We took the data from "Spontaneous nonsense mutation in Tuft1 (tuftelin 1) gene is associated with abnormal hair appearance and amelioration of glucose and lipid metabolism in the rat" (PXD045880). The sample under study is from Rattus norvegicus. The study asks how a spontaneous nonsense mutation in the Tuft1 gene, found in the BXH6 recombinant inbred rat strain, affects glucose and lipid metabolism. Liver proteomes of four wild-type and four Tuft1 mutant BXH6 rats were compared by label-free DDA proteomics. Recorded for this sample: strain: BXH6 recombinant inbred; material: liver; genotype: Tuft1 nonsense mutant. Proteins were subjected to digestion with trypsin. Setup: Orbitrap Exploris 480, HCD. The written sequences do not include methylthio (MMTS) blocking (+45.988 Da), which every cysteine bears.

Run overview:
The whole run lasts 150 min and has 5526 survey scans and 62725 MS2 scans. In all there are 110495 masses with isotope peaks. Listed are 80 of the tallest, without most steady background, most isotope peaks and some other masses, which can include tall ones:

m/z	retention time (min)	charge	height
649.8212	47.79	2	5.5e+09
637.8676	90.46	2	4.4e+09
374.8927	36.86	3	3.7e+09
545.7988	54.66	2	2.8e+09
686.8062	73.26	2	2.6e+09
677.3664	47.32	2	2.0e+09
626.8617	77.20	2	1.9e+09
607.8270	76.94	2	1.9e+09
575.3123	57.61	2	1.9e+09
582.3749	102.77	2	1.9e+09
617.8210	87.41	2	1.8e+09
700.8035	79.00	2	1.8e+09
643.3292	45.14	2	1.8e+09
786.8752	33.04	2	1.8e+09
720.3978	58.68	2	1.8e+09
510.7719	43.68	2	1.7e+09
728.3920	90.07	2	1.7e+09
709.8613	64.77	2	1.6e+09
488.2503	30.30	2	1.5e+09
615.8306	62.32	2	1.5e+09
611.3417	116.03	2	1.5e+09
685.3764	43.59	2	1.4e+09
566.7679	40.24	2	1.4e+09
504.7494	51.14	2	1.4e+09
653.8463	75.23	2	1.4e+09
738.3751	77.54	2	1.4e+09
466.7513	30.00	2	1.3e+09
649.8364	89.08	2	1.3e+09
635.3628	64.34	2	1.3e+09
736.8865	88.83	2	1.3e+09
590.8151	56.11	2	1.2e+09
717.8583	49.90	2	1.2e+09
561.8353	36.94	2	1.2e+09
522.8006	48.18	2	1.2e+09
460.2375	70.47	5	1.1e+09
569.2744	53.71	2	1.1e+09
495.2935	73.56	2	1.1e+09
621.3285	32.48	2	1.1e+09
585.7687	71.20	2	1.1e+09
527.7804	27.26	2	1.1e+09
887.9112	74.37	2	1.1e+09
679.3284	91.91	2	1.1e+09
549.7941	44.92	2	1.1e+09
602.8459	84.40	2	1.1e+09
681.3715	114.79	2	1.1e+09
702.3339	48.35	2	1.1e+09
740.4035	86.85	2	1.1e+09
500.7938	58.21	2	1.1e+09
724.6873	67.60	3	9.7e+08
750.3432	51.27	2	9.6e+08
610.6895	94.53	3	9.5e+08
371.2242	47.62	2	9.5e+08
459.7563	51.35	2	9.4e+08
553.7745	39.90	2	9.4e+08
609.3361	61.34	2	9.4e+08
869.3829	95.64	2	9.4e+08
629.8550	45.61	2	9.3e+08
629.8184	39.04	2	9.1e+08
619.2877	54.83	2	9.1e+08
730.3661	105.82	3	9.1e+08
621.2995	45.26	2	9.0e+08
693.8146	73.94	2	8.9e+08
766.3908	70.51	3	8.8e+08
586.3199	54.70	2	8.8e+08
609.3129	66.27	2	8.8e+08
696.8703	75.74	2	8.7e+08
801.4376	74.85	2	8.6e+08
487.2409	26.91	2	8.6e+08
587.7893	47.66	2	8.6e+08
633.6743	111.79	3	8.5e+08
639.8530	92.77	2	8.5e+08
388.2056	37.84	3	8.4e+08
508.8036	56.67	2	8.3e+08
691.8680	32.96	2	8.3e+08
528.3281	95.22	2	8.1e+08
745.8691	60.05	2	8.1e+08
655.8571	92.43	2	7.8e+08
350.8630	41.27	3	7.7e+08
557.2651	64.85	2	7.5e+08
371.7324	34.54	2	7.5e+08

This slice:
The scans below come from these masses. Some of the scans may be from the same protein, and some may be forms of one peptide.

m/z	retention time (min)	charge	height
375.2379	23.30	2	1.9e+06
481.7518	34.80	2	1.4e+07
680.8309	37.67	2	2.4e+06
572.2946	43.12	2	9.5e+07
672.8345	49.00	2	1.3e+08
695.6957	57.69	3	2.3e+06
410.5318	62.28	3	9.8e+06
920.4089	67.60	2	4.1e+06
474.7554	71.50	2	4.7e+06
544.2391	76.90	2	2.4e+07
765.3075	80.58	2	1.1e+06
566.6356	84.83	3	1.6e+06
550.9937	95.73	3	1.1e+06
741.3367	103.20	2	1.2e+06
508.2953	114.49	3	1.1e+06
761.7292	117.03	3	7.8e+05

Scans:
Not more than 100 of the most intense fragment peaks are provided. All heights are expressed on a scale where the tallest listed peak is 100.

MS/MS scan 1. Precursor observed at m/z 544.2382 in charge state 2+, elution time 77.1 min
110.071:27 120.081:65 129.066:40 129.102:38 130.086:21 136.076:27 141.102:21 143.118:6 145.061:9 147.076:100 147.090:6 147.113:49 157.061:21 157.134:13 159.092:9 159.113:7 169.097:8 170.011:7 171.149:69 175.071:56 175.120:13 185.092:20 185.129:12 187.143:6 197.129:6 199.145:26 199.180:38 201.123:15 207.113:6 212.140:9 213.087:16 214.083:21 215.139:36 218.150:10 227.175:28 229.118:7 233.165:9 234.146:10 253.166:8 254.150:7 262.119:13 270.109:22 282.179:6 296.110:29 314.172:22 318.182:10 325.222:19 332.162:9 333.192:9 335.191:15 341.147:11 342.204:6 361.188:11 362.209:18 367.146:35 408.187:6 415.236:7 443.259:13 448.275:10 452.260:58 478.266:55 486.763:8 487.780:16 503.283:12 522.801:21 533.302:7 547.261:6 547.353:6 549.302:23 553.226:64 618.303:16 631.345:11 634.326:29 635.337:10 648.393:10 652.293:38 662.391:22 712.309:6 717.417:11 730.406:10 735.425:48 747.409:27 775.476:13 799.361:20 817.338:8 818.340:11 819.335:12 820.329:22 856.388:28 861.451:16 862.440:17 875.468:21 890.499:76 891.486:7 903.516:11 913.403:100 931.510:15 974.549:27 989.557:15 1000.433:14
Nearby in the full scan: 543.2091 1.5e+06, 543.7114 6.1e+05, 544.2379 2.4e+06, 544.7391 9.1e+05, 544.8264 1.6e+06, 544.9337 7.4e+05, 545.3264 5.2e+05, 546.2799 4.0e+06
Sequences that fit:
1) SSGGFVWACK (prob. 99%)
Protein: Isocitrate dehydrogenase [NADP], mitochondrial (Idh2, P56574)
Explained peaks: 120.08 -> immonium F, 129.10 -> y1-H2O, 130.09 -> y1-NH3, 147.08 -> a2, 147.11 -> y1, 157.06 -> b2-H2O, 159.09 -> immonium W, 175.07 -> b2, 214.08 -> b3-H2O, 262.12 -> GGF internal, 296.11 -> y2, 361.19 -> GGFV internal, 367.15 -> y3, 553.23 -> y4, 652.29 -> y5, 799.36 -> y6, 856.39 -> y7, 913.40 -> y8, 1000.43 -> y9
Probably mixed in: VVDLLAPYAK, charge 2, m/z 544.83; its peaks: 199.15 -> b2, 218.15 -> y2, 314.17 -> b3, 478.27 -> y4, 549.30 -> y5, 890.50 -> y8

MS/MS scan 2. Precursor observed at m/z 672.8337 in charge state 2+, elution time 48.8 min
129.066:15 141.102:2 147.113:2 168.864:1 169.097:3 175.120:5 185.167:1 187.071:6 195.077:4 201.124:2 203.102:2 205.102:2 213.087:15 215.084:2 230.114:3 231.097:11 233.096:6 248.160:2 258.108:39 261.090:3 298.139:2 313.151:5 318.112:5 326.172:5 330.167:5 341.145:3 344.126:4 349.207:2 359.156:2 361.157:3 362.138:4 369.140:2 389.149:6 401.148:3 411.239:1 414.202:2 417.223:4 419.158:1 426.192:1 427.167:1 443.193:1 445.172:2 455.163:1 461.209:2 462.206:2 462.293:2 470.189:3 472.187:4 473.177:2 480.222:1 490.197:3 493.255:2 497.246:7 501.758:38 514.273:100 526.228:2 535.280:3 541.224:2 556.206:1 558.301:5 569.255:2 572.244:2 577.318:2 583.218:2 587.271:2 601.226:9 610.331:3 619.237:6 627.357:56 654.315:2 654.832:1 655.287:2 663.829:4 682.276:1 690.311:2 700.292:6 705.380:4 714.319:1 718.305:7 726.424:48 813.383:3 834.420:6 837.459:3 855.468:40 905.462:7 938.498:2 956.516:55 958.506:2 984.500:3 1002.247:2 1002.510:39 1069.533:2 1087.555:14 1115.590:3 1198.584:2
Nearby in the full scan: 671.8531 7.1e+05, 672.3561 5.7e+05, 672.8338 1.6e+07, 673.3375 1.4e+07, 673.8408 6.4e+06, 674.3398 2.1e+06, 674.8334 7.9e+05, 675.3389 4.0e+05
Sequences that fit:
1) AGEMTEVLPNQR (prob. 99%)
Protein: SEC14-like lipid binding 4 (Sec14l4, D3ZUU8)
Explained peaks: 129.07 -> b2, 175.12 -> y1, 187.07 -> GE internal, 203.10 -> TE-CO internal, 205.10 -> MT-CO internal, 213.09 -> TE-H2O internal, 215.08 -> MT-H2O internal, 230.11 -> a3, 231.10 -> TE internal, 233.10 -> MT internal, 258.11 -> b3, 261.09 -> EM internal, 318.11 -> GEM internal, 330.17 -> TEV internal, 344.13 -> EMT-H2O internal, 362.14 -> EMT internal, 389.15 -> b4, 417.22 -> y3, 419.16 -> GEMT internal, 461.21 -> MTEV internal, 472.19 -> b5-H2O, 490.20 -> b5, 497.25 -> y4-NH3, 514.27 -> y4, 535.28 -> y9-H2O++, 601.23 -> b6-H2O, 610.33 -> y5-NH3, 619.24 -> b6, 627.36 -> y5, 663.83 -> p-H2O++, 690.31 -> a7, 700.29 -> b7-H2O, 718.31 -> b7, 726.42 -> y6, 813.38 -> b8-H2O, 837.46 -> y7-H2O, 855.47 -> y7, 938.50 -> y8-H2O, 956.52 -> y8, 1087.56 -> y9, 1198.58 -> y10-H2O

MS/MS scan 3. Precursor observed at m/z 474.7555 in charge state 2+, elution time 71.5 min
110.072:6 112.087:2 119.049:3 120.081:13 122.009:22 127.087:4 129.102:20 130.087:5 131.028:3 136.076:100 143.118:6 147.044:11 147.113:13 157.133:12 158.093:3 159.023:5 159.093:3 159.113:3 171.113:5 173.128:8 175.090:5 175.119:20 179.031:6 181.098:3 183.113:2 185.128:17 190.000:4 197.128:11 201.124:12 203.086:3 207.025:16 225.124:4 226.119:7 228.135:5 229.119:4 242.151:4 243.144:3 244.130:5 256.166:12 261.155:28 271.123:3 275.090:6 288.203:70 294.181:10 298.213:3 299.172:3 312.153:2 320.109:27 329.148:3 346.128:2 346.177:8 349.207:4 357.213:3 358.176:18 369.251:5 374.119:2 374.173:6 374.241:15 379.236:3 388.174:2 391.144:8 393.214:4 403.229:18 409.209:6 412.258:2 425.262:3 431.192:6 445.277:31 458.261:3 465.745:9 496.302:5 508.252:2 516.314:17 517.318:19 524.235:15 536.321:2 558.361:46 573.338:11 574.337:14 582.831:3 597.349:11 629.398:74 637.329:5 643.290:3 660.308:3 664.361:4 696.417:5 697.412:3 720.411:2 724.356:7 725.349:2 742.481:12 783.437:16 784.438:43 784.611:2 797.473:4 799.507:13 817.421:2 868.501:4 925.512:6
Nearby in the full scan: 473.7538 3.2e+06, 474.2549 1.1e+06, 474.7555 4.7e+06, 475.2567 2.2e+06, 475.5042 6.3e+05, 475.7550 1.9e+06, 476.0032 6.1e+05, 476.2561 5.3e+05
Sequences that fit:
1) CGLALALNK (prob. 99%)
Protein: Stalled ribosome sensor GCN1 (Gcn1, F1LRI5)
Explained peaks: 122.01 -> a1, 129.10 -> y1-H2O, 130.09 -> y1-NH3, 147.11 -> y1, 179.03 -> a2, 207.03 -> b2, 242.15 -> GLA internal, 243.14 -> y2-H2O, 244.13 -> y2-NH3, 256.17 -> ALA internal, 261.16 -> y2, 298.21 -> LAL internal, 299.17 -> ALN internal, 320.11 -> b3, 357.21 -> y3-NH3, 369.25 -> LALA internal, 374.24 -> y3, 391.14 -> b4, 412.26 -> LALN internal, 445.28 -> y4, 465.75 -> p-H2O++, 558.36 -> y5, 629.40 -> y6, 742.48 -> y7, 799.51 -> y8

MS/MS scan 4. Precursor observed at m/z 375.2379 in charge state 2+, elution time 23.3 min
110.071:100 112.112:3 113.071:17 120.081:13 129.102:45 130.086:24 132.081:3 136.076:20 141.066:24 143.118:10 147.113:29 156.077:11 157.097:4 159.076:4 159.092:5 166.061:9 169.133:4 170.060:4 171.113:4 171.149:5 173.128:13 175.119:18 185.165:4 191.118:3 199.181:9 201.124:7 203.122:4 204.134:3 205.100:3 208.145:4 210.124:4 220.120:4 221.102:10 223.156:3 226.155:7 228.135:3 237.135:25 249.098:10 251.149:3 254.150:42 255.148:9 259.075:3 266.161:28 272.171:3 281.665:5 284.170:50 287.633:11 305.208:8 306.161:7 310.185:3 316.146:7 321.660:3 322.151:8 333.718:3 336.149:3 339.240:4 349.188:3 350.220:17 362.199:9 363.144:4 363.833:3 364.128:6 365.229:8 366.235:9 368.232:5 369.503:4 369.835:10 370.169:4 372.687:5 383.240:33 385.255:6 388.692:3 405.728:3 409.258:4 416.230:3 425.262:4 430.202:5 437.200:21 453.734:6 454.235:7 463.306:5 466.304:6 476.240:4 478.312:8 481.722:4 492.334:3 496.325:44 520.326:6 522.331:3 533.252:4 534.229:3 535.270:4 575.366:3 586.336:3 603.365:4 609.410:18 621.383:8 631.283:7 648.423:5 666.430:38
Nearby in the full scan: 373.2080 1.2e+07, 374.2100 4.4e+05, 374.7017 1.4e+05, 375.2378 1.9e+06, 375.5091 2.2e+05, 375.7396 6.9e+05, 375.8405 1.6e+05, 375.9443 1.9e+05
Sequences that fit: unassigned

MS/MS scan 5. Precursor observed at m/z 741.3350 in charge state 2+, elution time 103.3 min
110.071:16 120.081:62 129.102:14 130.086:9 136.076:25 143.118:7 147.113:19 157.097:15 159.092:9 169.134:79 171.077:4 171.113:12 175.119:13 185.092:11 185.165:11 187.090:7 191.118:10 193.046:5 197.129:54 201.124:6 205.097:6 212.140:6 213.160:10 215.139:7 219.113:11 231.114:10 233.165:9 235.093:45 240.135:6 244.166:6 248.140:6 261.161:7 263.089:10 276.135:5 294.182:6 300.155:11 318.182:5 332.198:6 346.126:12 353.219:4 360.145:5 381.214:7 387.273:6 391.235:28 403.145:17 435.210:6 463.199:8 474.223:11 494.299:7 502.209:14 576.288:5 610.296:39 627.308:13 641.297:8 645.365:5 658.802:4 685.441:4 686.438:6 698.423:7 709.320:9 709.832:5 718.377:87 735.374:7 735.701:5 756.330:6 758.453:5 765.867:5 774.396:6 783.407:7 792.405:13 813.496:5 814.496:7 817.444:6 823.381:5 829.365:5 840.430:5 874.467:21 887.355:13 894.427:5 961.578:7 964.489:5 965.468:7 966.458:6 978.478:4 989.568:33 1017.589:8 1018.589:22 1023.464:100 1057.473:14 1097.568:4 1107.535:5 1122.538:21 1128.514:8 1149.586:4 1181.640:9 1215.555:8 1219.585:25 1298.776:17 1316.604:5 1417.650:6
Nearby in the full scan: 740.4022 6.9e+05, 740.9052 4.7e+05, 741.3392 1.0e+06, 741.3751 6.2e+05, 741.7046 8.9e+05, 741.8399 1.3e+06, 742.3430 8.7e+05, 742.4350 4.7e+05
Sequences that fit:
1) CIPVCGVPTEPFK (prob. 99%)
Protein: Complement C1s subcomponent (C1s, Q6P6T1)
Explained peaks: 120.08 -> immonium F, 129.10 -> y1-H2O, 130.09 -> y1-NH3, 147.11 -> y1, 235.09 -> a2, 263.09 -> b2, 294.18 -> y2, 346.13 -> PVC internal, 360.15 -> b3, 391.24 -> y3, 403.15 -> PVCG internal, 610.30 -> y11++, 718.38 -> y6, 817.44 -> y7, 874.47 -> y8, 1023.46 -> y9, 1122.54 -> y10, 1219.59 -> y11
Probably mixed in: SPPVIPVLQEIYK, charge 2, m/z 741.94; its peaks: 185.09 -> b2, 381.21 -> b4, 494.30 -> b5, 989.57 -> y8, 1298.78 -> y11

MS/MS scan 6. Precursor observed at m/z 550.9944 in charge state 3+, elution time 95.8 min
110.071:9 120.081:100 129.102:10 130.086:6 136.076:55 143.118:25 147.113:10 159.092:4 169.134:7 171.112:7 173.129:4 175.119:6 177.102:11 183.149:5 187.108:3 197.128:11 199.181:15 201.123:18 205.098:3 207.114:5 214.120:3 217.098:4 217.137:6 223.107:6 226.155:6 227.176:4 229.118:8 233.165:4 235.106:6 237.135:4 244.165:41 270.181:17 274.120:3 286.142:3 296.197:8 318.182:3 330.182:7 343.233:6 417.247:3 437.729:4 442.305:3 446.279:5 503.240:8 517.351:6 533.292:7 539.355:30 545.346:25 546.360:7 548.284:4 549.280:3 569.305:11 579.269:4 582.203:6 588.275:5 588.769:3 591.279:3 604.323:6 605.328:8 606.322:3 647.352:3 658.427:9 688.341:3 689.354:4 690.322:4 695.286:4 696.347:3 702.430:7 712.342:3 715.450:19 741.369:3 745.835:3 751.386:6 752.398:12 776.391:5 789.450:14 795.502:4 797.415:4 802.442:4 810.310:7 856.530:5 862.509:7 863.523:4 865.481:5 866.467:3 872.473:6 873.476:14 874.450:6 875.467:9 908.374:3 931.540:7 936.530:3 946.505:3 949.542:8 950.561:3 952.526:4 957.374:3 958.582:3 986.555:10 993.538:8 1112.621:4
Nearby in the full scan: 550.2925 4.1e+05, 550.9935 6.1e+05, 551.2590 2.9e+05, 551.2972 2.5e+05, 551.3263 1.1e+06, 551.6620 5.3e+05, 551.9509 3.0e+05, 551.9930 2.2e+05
Sequences that fit:
1) KGIFVIGFSYPVVPK (prob. 99%)
Protein: Glycine C-acetyltransferase (Gcat, A0ABK0M2J0)
Explained peaks: 120.08 -> immonium F, 129.10 -> y1-H2O, 130.09 -> y1-NH3, 136.08 -> immonium Y, 143.12 -> GI-CO internal, 147.11 -> y1, 169.13 -> PV-CO internal, 171.11 -> GI internal, 177.10 -> GF-CO internal, 197.13 -> PV internal, 205.10 -> GF internal, 207.11 -> FS-CO internal, 217.10 -> FS-H2O internal, 226.16 -> y2-H2O, 235.11 -> FS internal, 244.17 -> y2, 270.18 -> y5++, 296.20 -> PVV internal, 318.18 -> GIF internal, 343.23 -> y3, 417.25 -> GIFV internal, 442.31 -> y4, 446.28 -> b4, 517.35 -> a5, 539.36 -> y5, 545.35 -> b5, 605.33 -> b11++, 658.43 -> b6, 702.43 -> y6, 715.45 -> b7, 789.45 -> y7, 862.51 -> b8, 931.54 -> b9-H2O, 936.53 -> y8, 949.54 -> b9, 993.54 -> y9, 1112.62 -> b10

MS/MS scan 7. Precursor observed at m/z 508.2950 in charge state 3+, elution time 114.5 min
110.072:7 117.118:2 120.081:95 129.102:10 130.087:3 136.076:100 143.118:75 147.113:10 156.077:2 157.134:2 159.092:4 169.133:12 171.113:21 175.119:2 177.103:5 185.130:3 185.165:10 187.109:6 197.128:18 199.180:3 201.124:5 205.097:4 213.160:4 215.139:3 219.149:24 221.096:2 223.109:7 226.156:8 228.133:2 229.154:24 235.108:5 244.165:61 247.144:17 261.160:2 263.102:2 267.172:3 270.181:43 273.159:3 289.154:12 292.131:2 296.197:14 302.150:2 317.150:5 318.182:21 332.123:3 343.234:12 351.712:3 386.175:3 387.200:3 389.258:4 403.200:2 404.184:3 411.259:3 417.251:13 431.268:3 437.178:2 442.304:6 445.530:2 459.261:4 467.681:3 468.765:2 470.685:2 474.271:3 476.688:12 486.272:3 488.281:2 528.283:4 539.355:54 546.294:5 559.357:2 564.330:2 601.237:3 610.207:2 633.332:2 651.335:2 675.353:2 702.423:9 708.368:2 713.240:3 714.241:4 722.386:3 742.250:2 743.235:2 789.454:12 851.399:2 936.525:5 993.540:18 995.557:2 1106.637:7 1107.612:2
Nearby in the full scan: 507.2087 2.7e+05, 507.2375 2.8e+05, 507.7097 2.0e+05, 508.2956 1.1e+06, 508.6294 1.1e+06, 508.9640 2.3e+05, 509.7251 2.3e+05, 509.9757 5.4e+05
Relative to scan 6, this peptide measures about 128.10 Da lighter. Recurring here: that scan's y3, y4, y5, y5++, y6, y7, y8 and y9. Shifted by that mass: that scan's b4 to 318.18 (b3 here), b5 to 417.25 (b4 here).
Sequences that fit:
1) GIFVIGFSYPVVPK (prob. 99%)
Protein: Glycine C-acetyltransferase (Gcat, A0ABK0M2J0)
Explained peaks: 120.08 -> immonium F, 129.10 -> y1-H2O, 130.09 -> y1-NH3, 136.08 -> immonium Y, 143.12 -> a2, 147.11 -> y1, 169.13 -> PV-CO internal, 171.11 -> b2, 177.10 -> GF-CO internal, 185.17 -> VI-CO internal, 197.13 -> PV internal, 205.10 -> GF internal, 213.16 -> VI internal, 219.15 -> FV-CO internal, 226.16 -> y2-H2O, 235.11 -> FS internal, 244.17 -> y2, 247.14 -> FV internal, 261.16 -> IF internal, 270.18 -> y5++, 292.13 -> GFS internal, 296.20 -> PVV internal, 318.18 -> b3, 343.23 -> y3, 351.71 -> y6++, 389.26 -> a4, 417.25 -> b4, 442.30 -> y4, 459.26 -> YPVV internal, 468.77 -> y8++, 539.36 -> y5, 702.42 -> y6, 789.45 -> y7, 936.53 -> y8, 993.54 -> y9, 1106.64 -> y10

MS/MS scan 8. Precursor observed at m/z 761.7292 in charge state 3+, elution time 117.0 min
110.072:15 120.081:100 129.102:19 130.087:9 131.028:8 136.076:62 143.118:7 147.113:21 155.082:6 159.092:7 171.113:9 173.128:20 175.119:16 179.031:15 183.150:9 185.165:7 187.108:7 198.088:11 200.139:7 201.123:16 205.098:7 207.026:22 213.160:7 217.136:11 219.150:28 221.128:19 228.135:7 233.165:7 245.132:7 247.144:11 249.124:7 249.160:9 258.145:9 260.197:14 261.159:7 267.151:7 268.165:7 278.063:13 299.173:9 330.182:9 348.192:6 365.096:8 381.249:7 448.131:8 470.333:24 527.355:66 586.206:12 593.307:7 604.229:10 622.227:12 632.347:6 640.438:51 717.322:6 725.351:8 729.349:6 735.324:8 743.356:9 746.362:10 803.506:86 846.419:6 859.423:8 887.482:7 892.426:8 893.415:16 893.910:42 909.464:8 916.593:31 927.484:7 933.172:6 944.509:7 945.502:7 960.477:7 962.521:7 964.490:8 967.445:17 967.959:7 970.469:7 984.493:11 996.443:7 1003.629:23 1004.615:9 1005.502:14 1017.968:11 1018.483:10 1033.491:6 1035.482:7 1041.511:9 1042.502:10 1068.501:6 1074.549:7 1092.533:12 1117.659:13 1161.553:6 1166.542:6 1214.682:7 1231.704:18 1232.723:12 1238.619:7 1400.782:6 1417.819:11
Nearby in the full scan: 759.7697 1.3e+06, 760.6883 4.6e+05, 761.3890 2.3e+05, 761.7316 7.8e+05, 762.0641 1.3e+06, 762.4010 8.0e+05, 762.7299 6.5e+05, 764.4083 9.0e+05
Sequences that fit:
1) GCASTGVIMSVNNSLYLGPILK (prob. 99%)
Protein: Short-chain specific acyl-CoA dehydrogenase, mitochondrial (Acads, P15651)
Explained peaks: 129.10 -> y1-H2O, 130.09 -> y1-NH3, 136.08 -> immonium Y, 147.11 -> y1, 179.03 -> a2, 207.03 -> b2, 258.15 -> TGV internal, 260.20 -> y2, 268.17 -> LGP internal, 278.06 -> b3, 365.10 -> b4, 381.25 -> LGPI internal, 448.13 -> b5-H2O, 470.33 -> y4, 527.36 -> y5, 604.23 -> b7-H2O, 622.23 -> b7, 640.44 -> y6, 735.32 -> b8, 803.51 -> y7, 916.59 -> y8, 1003.63 -> y9, 1117.66 -> y10, 1214.68 -> y11-NH3, 1231.70 -> y11, 1400.78 -> y13-NH3, 1417.82 -> y13

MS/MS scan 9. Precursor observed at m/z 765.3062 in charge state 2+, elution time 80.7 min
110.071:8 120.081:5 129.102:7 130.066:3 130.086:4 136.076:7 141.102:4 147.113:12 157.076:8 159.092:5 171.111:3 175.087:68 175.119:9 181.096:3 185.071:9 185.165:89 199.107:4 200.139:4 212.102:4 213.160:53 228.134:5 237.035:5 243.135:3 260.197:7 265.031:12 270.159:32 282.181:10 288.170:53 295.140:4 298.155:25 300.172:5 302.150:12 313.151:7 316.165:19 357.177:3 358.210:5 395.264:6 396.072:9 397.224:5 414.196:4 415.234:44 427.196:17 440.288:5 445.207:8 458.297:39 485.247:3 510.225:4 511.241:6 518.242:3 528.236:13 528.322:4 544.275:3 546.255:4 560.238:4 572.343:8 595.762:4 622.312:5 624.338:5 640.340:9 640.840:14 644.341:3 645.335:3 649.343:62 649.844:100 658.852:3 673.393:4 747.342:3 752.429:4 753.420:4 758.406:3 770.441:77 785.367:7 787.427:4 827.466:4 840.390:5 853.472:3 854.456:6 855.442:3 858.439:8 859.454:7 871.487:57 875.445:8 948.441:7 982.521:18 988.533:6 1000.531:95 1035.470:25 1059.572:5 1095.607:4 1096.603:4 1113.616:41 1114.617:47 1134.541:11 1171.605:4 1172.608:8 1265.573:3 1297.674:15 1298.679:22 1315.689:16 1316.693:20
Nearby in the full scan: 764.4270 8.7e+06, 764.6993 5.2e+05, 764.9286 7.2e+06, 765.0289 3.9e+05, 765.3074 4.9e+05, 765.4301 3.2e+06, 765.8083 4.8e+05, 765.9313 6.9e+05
Sequences that fit:
1) DCMVSYYHFYR (prob. 90%)
Protein: Sulfotransferase 1C2A (Sult1c2a, Q9WUW9) (or a close relative)
Explained peaks: 110.07 -> immonium H, 120.08 -> immonium F, 136.08 -> immonium Y, 175.12 -> y1, 237.04 -> a2, 265.03 -> b2, 396.07 -> b3, 485.25 -> y3, 518.24 -> y7++, 622.31 -> y4, 785.37 -> y5, 948.44 -> y6, 1035.47 -> y7, 1134.54 -> y8, 1265.57 -> y9

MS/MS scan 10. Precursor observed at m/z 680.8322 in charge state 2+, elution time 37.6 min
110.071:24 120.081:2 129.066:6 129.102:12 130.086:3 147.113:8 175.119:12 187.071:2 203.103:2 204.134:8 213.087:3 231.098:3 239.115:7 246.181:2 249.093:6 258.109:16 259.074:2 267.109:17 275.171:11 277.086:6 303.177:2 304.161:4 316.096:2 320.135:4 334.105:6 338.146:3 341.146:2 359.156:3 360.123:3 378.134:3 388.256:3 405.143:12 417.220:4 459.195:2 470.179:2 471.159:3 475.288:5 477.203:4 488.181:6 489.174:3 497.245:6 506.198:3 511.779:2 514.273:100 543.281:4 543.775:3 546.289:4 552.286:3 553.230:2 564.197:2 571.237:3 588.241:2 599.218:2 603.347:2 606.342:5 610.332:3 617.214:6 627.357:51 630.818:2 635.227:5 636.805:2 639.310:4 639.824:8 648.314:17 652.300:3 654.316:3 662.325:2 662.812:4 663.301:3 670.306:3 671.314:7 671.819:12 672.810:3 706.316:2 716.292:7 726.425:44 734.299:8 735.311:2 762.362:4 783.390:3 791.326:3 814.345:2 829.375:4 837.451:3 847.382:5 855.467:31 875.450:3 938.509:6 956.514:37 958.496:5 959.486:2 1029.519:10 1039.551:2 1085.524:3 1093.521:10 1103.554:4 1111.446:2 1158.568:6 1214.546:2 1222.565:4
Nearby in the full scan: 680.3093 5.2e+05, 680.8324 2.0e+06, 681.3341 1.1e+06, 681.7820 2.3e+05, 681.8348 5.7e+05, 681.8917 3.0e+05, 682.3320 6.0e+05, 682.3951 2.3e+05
Compared with scan 2, this peptide measures about 16.00 Da heavier. The peaks in common include that scan's b3, y1, y3, y4, y5, y6, y7 and y8. Shifted by that mass: scan 2's b4 to 405.14, b7 to 734.30, y9 to 1103.55.
Sequences that fit:
1) AGEM[+15.9949]TEVLPNQR (prob. 99%)
Protein: SEC14-like lipid binding 4 (Sec14l4, D3ZUU8)
Explained peaks: 129.07 -> b2, 175.12 -> y1, 187.07 -> GE internal, 203.10 -> TE-CO internal, 213.09 -> TE-H2O internal, 231.10 -> TE internal, 258.11 -> b3, 259.07 -> EM[+15.9949]-H2O internal, 277.09 -> EM[+15.9949] internal, 303.18 -> y2, 316.10 -> GEM[+15.9949]-H2O internal, 334.11 -> GEM[+15.9949] internal, 341.15 -> b4-CH4SO, 360.12 -> EM[+15.9949]T-H2O internal, 378.13 -> EM[+15.9949]T internal, 405.14 -> b4, 417.22 -> y3, 477.20 -> M[+15.9949]TEV internal, 488.18 -> b5-H2O, 497.25 -> y4-NH3, 514.27 -> y4, 571.24 -> b6-CH4SO, 610.33 -> y5-NH3, 627.36 -> y5, 670.31 -> b7-CH4SO, 671.82 -> p-H2O++, 716.29 -> b7-H2O, 726.43 -> y6, 734.30 -> b7, 783.39 -> b8-CH4SO, 829.38 -> b8-H2O, 837.45 -> y7-H2O, 847.38 -> b8, 855.47 -> y7, 938.51 -> y8-H2O, 956.51 -> y8, 1039.55 -> y9-CH4SO, 1103.55 -> y9

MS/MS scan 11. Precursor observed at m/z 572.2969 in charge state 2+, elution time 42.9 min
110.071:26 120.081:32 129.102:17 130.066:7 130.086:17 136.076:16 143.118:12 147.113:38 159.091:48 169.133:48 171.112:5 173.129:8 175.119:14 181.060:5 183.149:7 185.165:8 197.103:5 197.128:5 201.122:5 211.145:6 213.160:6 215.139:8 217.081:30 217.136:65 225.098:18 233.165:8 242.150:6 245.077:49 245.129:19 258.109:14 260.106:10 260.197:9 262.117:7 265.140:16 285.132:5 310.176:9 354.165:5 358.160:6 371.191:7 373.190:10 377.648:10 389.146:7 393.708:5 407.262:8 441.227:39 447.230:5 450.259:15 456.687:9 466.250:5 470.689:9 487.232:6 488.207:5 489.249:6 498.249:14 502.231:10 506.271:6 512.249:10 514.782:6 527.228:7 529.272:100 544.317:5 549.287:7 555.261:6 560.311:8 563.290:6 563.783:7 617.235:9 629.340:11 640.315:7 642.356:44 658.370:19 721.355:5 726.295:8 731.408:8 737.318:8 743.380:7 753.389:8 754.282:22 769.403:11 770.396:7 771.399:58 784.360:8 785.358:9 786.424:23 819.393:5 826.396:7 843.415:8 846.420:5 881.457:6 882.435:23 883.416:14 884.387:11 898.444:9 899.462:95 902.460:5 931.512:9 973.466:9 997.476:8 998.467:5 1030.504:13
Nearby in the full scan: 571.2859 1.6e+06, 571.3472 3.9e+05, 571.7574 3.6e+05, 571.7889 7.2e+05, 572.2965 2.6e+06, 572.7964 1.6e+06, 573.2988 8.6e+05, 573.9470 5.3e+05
Sequences that fit:
1) DELQNHFIK (prob. 99%)
Protein: UDP-glucuronosyltransferase 2B2 (Ugt2b, P08541)
Explained peaks: 110.07 -> immonium H, 120.08 -> immonium F, 129.10 -> y1-H2O, 130.09 -> y1-NH3, 147.11 -> y1, 217.08 -> a2, 245.08 -> b2, 260.20 -> y2, 358.16 -> b3, 371.19 -> ELQ internal, 407.26 -> y3, 450.26 -> y7++, 506.27 -> y8-NH3++, 514.78 -> y8++, 544.32 -> y4, 563.29 -> p-H2O++, 563.78 -> p-NH3++, 658.37 -> y5, 737.32 -> b6, 769.40 -> y6-NH3, 786.42 -> y6, 884.39 -> b7, 997.48 -> b8

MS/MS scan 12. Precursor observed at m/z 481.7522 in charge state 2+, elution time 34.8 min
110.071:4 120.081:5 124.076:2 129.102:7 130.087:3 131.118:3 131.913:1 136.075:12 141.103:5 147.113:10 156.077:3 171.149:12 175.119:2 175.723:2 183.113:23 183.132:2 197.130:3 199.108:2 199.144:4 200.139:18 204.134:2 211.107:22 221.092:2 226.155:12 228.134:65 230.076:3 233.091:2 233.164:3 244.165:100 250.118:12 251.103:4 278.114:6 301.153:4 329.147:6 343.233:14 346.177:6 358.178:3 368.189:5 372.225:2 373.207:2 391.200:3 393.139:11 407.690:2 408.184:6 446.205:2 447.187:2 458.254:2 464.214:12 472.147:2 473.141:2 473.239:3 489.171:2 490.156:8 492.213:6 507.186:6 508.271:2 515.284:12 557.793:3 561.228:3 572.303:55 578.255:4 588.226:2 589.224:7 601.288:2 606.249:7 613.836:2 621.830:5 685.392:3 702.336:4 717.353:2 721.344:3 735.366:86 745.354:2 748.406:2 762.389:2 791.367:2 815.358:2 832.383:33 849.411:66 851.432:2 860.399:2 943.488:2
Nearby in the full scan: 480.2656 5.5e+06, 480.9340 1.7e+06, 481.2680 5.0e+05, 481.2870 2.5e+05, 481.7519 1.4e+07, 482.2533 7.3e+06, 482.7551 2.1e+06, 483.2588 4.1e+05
Sequences that fit:
1) INYGGDVPK (prob. 99%)
Protein: SEC14-like lipid binding 4 (Sec14l4, D3ZUU8)
Explained peaks: 129.10 -> y1-H2O, 130.09 -> y1-NH3, 136.08 -> immonium Y, 147.11 -> y1, 197.13 -> VP internal, 200.14 -> a2, 211.11 -> b2-NH3, 221.09 -> YG internal, 226.16 -> y2-H2O, 228.13 -> b2, 230.08 -> GGD internal, 244.17 -> y2, 250.12 -> NY-CO internal, 278.11 -> NY internal, 329.15 -> GGDV internal, 343.23 -> y3, 368.19 -> y7++, 391.20 -> b3, 393.14 -> YGGD internal, 473.24 -> p-NH3++, 515.28 -> y5, 572.30 -> y6, 717.35 -> y7-H2O, 735.37 -> y7, 832.38 -> y8-NH3, 849.41 -> y8

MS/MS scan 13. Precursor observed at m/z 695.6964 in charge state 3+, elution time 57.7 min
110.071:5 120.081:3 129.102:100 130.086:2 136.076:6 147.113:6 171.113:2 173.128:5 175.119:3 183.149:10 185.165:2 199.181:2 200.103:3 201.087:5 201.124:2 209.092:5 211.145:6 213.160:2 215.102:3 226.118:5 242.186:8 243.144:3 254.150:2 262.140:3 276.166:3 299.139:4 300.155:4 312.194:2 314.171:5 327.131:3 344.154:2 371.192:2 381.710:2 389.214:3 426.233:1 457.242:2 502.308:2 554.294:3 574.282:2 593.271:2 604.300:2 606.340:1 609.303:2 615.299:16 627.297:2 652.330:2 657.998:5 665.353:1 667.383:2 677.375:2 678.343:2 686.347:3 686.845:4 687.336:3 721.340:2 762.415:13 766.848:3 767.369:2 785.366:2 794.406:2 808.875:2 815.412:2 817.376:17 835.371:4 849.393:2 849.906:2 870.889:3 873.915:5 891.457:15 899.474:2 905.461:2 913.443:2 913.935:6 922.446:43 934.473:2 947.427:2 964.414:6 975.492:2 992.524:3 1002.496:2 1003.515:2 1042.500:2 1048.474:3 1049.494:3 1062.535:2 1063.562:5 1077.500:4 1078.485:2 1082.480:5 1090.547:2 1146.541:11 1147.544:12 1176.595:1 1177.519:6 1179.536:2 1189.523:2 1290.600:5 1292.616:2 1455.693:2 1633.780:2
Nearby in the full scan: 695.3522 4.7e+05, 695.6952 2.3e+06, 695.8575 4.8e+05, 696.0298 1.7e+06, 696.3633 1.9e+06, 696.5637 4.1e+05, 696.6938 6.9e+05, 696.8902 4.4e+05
Sequences that fit:
1) IKPITNQIECHPYLNQK (prob. 99%)
Protein: 1,5-anhydro-D-fructose reductase (Akr1e2, Q5U1Y4)
Explained peaks: 110.07 -> immonium H, 129.10 -> y1-H2O, 130.09 -> y1-NH3, 136.08 -> immonium Y, 147.11 -> y1, 242.19 -> b2, 243.14 -> y4-NH3++, 312.19 -> PIT internal, 344.15 -> TNQ internal, 371.19 -> QIE internal, 381.71 -> y6++, 389.21 -> y3, 426.23 -> PITN internal, 457.24 -> ITNQ internal, 554.29 -> PITNQ internal, 615.30 -> y15+++, 658.00 -> y16+++, 665.35 -> y5, 762.42 -> y6, 766.85 -> y12++, 808.88 -> y13-NH3++, 817.38 -> y13++, 873.92 -> y14++, 899.47 -> y7, 913.44 -> y15-H2O++, 913.94 -> y15-NH3++, 922.45 -> y15++, 1048.47 -> y8, 1177.52 -> y9, 1290.60 -> y10

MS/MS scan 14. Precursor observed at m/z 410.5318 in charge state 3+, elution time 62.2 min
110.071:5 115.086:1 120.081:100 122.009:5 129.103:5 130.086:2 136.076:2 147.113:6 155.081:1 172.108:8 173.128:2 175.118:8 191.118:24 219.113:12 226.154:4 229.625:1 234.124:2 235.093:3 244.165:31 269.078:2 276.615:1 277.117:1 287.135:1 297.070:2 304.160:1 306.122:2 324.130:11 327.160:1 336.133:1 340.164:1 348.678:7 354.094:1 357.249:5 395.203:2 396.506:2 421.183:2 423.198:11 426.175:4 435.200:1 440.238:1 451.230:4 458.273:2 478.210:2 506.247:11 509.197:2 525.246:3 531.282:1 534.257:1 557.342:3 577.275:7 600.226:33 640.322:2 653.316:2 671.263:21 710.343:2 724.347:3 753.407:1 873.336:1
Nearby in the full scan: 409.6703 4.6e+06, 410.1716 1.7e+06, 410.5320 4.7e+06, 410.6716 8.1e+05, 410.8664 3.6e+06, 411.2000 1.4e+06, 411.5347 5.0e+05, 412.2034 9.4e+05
Sequences that fit:
1) GEHVPGFCLPK (prob. 99%)
Protein: Stalled ribosome sensor GCN1 (Gcn1, F1LRI5)
Explained peaks: 110.07 -> immonium H, 120.08 -> immonium F, 129.10 -> y1-H2O, 130.09 -> y1-NH3, 147.11 -> y1, 155.08 -> PG internal, 226.15 -> y2-H2O, 244.17 -> y2, 269.08 -> FC-CO internal, 297.07 -> FC internal, 306.12 -> b3-H2O, 324.13 -> b3, 327.16 -> y5++, 354.09 -> GFC internal, 357.25 -> y3, 395.20 -> a4, 423.20 -> b4, 506.25 -> y4, 577.28 -> b6, 653.32 -> y5, 710.34 -> y6, 724.35 -> b7, 873.34 -> b8

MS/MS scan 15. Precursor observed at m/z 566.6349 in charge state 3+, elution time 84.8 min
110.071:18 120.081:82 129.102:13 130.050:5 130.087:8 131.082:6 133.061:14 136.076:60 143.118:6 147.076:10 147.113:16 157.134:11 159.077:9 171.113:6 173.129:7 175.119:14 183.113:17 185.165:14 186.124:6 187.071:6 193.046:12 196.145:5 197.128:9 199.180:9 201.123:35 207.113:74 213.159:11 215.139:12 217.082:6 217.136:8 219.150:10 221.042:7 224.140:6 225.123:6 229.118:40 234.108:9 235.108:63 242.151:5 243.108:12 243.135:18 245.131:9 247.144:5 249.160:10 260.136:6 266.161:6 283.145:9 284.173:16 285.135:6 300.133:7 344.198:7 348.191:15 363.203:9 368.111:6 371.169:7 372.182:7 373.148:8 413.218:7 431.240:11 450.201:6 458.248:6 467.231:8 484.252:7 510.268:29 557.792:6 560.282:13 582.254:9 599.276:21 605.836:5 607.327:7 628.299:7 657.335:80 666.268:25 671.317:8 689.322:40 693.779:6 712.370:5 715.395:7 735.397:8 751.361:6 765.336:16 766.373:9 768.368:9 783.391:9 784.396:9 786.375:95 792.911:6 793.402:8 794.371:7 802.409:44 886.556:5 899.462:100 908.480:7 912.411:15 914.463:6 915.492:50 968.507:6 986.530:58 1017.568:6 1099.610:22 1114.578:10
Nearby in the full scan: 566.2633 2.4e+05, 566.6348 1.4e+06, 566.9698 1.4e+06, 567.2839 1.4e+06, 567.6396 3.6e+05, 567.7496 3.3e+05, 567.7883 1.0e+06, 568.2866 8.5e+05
Sequences that fit:
1) LDAGNQLALIEEFHK (prob. 99%)
Protein: Stalled ribosome sensor GCN1 (Gcn1, F1LRI5)
Explained peaks: 110.07 -> immonium H, 120.08 -> immonium F, 129.10 -> y1-H2O, 130.09 -> y1-NH3, 147.11 -> y1, 201.12 -> a2, 229.12 -> b2, 243.11 -> AGN internal, 266.16 -> y2-H2O, 284.17 -> y2, 371.17 -> AGNQ internal, 431.24 -> y3, 458.25 -> y7++, 560.28 -> y4, 582.25 -> b6-NH3, 599.28 -> b6, 605.84 -> y10-NH3++, 671.32 -> y5-H2O, 689.32 -> y5, 712.37 -> b7, 735.40 -> y13++, 766.37 -> b8-NH3, 783.39 -> b8, 784.40 -> y6-H2O, 792.91 -> y14++, 802.41 -> y6, 915.49 -> y7, 968.51 -> y8-H2O, 986.53 -> y8, 1099.61 -> y9

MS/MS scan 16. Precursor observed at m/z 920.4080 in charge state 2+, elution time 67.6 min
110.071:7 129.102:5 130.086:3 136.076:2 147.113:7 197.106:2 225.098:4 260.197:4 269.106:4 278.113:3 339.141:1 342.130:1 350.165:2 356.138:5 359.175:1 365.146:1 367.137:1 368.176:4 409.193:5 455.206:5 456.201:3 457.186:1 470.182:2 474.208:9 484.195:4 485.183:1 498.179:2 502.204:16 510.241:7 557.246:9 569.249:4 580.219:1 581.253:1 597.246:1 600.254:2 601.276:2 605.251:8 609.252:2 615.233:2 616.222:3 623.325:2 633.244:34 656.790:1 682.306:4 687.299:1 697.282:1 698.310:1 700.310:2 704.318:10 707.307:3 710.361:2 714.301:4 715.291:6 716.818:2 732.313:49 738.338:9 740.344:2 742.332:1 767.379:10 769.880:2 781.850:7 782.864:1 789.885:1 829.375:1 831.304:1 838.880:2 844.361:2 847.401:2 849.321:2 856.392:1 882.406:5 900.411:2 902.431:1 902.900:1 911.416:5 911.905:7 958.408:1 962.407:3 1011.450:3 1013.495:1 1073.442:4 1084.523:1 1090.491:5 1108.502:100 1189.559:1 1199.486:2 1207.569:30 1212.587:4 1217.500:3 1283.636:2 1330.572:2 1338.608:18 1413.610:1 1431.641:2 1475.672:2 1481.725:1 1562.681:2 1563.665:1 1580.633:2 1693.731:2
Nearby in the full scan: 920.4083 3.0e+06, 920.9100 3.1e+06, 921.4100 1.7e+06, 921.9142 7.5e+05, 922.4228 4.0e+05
Sequences that fit:
1) YNSHMVPEDGSLTCLK (prob. 99%)
Protein: SEC14-like lipid binding 4 (Sec14l4, D3ZUU8)
Explained peaks: 110.07 -> immonium H, 129.10 -> y1-H2O, 130.09 -> y1-NH3, 136.08 -> immonium Y, 147.11 -> y1, 225.10 -> SH internal, 260.20 -> y2, 269.11 -> HM internal, 278.11 -> b2, 339.14 -> NSH internal, 342.13 -> PED internal, 356.14 -> SHM internal, 365.15 -> b3, 368.18 -> HMV internal, 409.19 -> y3, 455.21 -> SHMV internal, 470.18 -> NSHM internal, 474.21 -> a4, 484.20 -> b4-H2O, 485.18 -> b4-NH3, 502.20 -> b4, 510.24 -> y4, 605.25 -> a5, 609.25 -> b11++, 615.23 -> b5-H2O, 616.22 -> b5-NH3, 623.33 -> y5, 633.24 -> b5, 656.79 -> b12-H2O++, 704.32 -> a6, 707.31 -> b13-H2O++, 710.36 -> y6, 714.30 -> b6-H2O, 715.29 -> b6-NH3, 732.31 -> b6, 738.34 -> y13++, 767.38 -> y7, 781.85 -> y14++, 838.88 -> y15++, 882.41 -> y8, 958.41 -> b8, 1011.45 -> y9, 1073.44 -> b9, 1090.49 -> y10-H2O, 1108.50 -> y10, 1189.56 -> y11-H2O, 1199.49 -> b11-H2O, 1207.57 -> y11, 1217.50 -> b11, 1330.57 -> b12, 1338.61 -> y12, 1413.61 -> b13-H2O, 1475.67 -> y13

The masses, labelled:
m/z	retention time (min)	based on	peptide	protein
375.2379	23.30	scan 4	unknown	-
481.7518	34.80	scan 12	INYGGDVPK	Sec14l4
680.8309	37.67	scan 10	AGEM[+15.9949]TEVLPNQR	Sec14l4
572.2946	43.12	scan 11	DELQNHFIK	Ugt2b
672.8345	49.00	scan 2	AGEMTEVLPNQR	Sec14l4
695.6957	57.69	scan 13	IKPITNQIECHPYLNQK	Akr1e2
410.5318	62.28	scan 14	GEHVPGFCLPK	Gcn1
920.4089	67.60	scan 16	YNSHMVPEDGSLTCLK	Sec14l4
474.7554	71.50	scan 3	CGLALALNK	Gcn1
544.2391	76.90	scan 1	SSGGFVWACK	Idh2
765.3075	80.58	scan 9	DCMVSYYHFYR	Sult1c2a (or a close relative)
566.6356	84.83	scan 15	LDAGNQLALIEEFHK	Gcn1
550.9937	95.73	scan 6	KGIFVIGFSYPVVPK	Gcat
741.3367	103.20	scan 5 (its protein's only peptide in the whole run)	CIPVCGVPTEPFK	C1s (rests on one peptide)
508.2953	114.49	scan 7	GIFVIGFSYPVVPK	Gcat
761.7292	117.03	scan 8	GCASTGVIMSVNNSLYLGPILK	Acads

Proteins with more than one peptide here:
- Scans 2, 10, 12 and 16: 3 peptides of SEC14-like lipid binding 4 (Sec14l4, D3ZUU8). These scans cover residues 258-266 and 330-357 of its 412 residues.
- Scans 3, 14 and 15: 3 peptides of Stalled ribosome sensor GCN1 (Gcn1, F1LRI5). These scans cover residues 1235-1243, 2223-2237 and 2248-2258 of its 2671 residues.
- Scans 6 and 7: 2 peptides of Glycine C-acetyltransferase (Gcat, A0ABK0M2J0). These scans cover residues 366-380 of its 420 residues.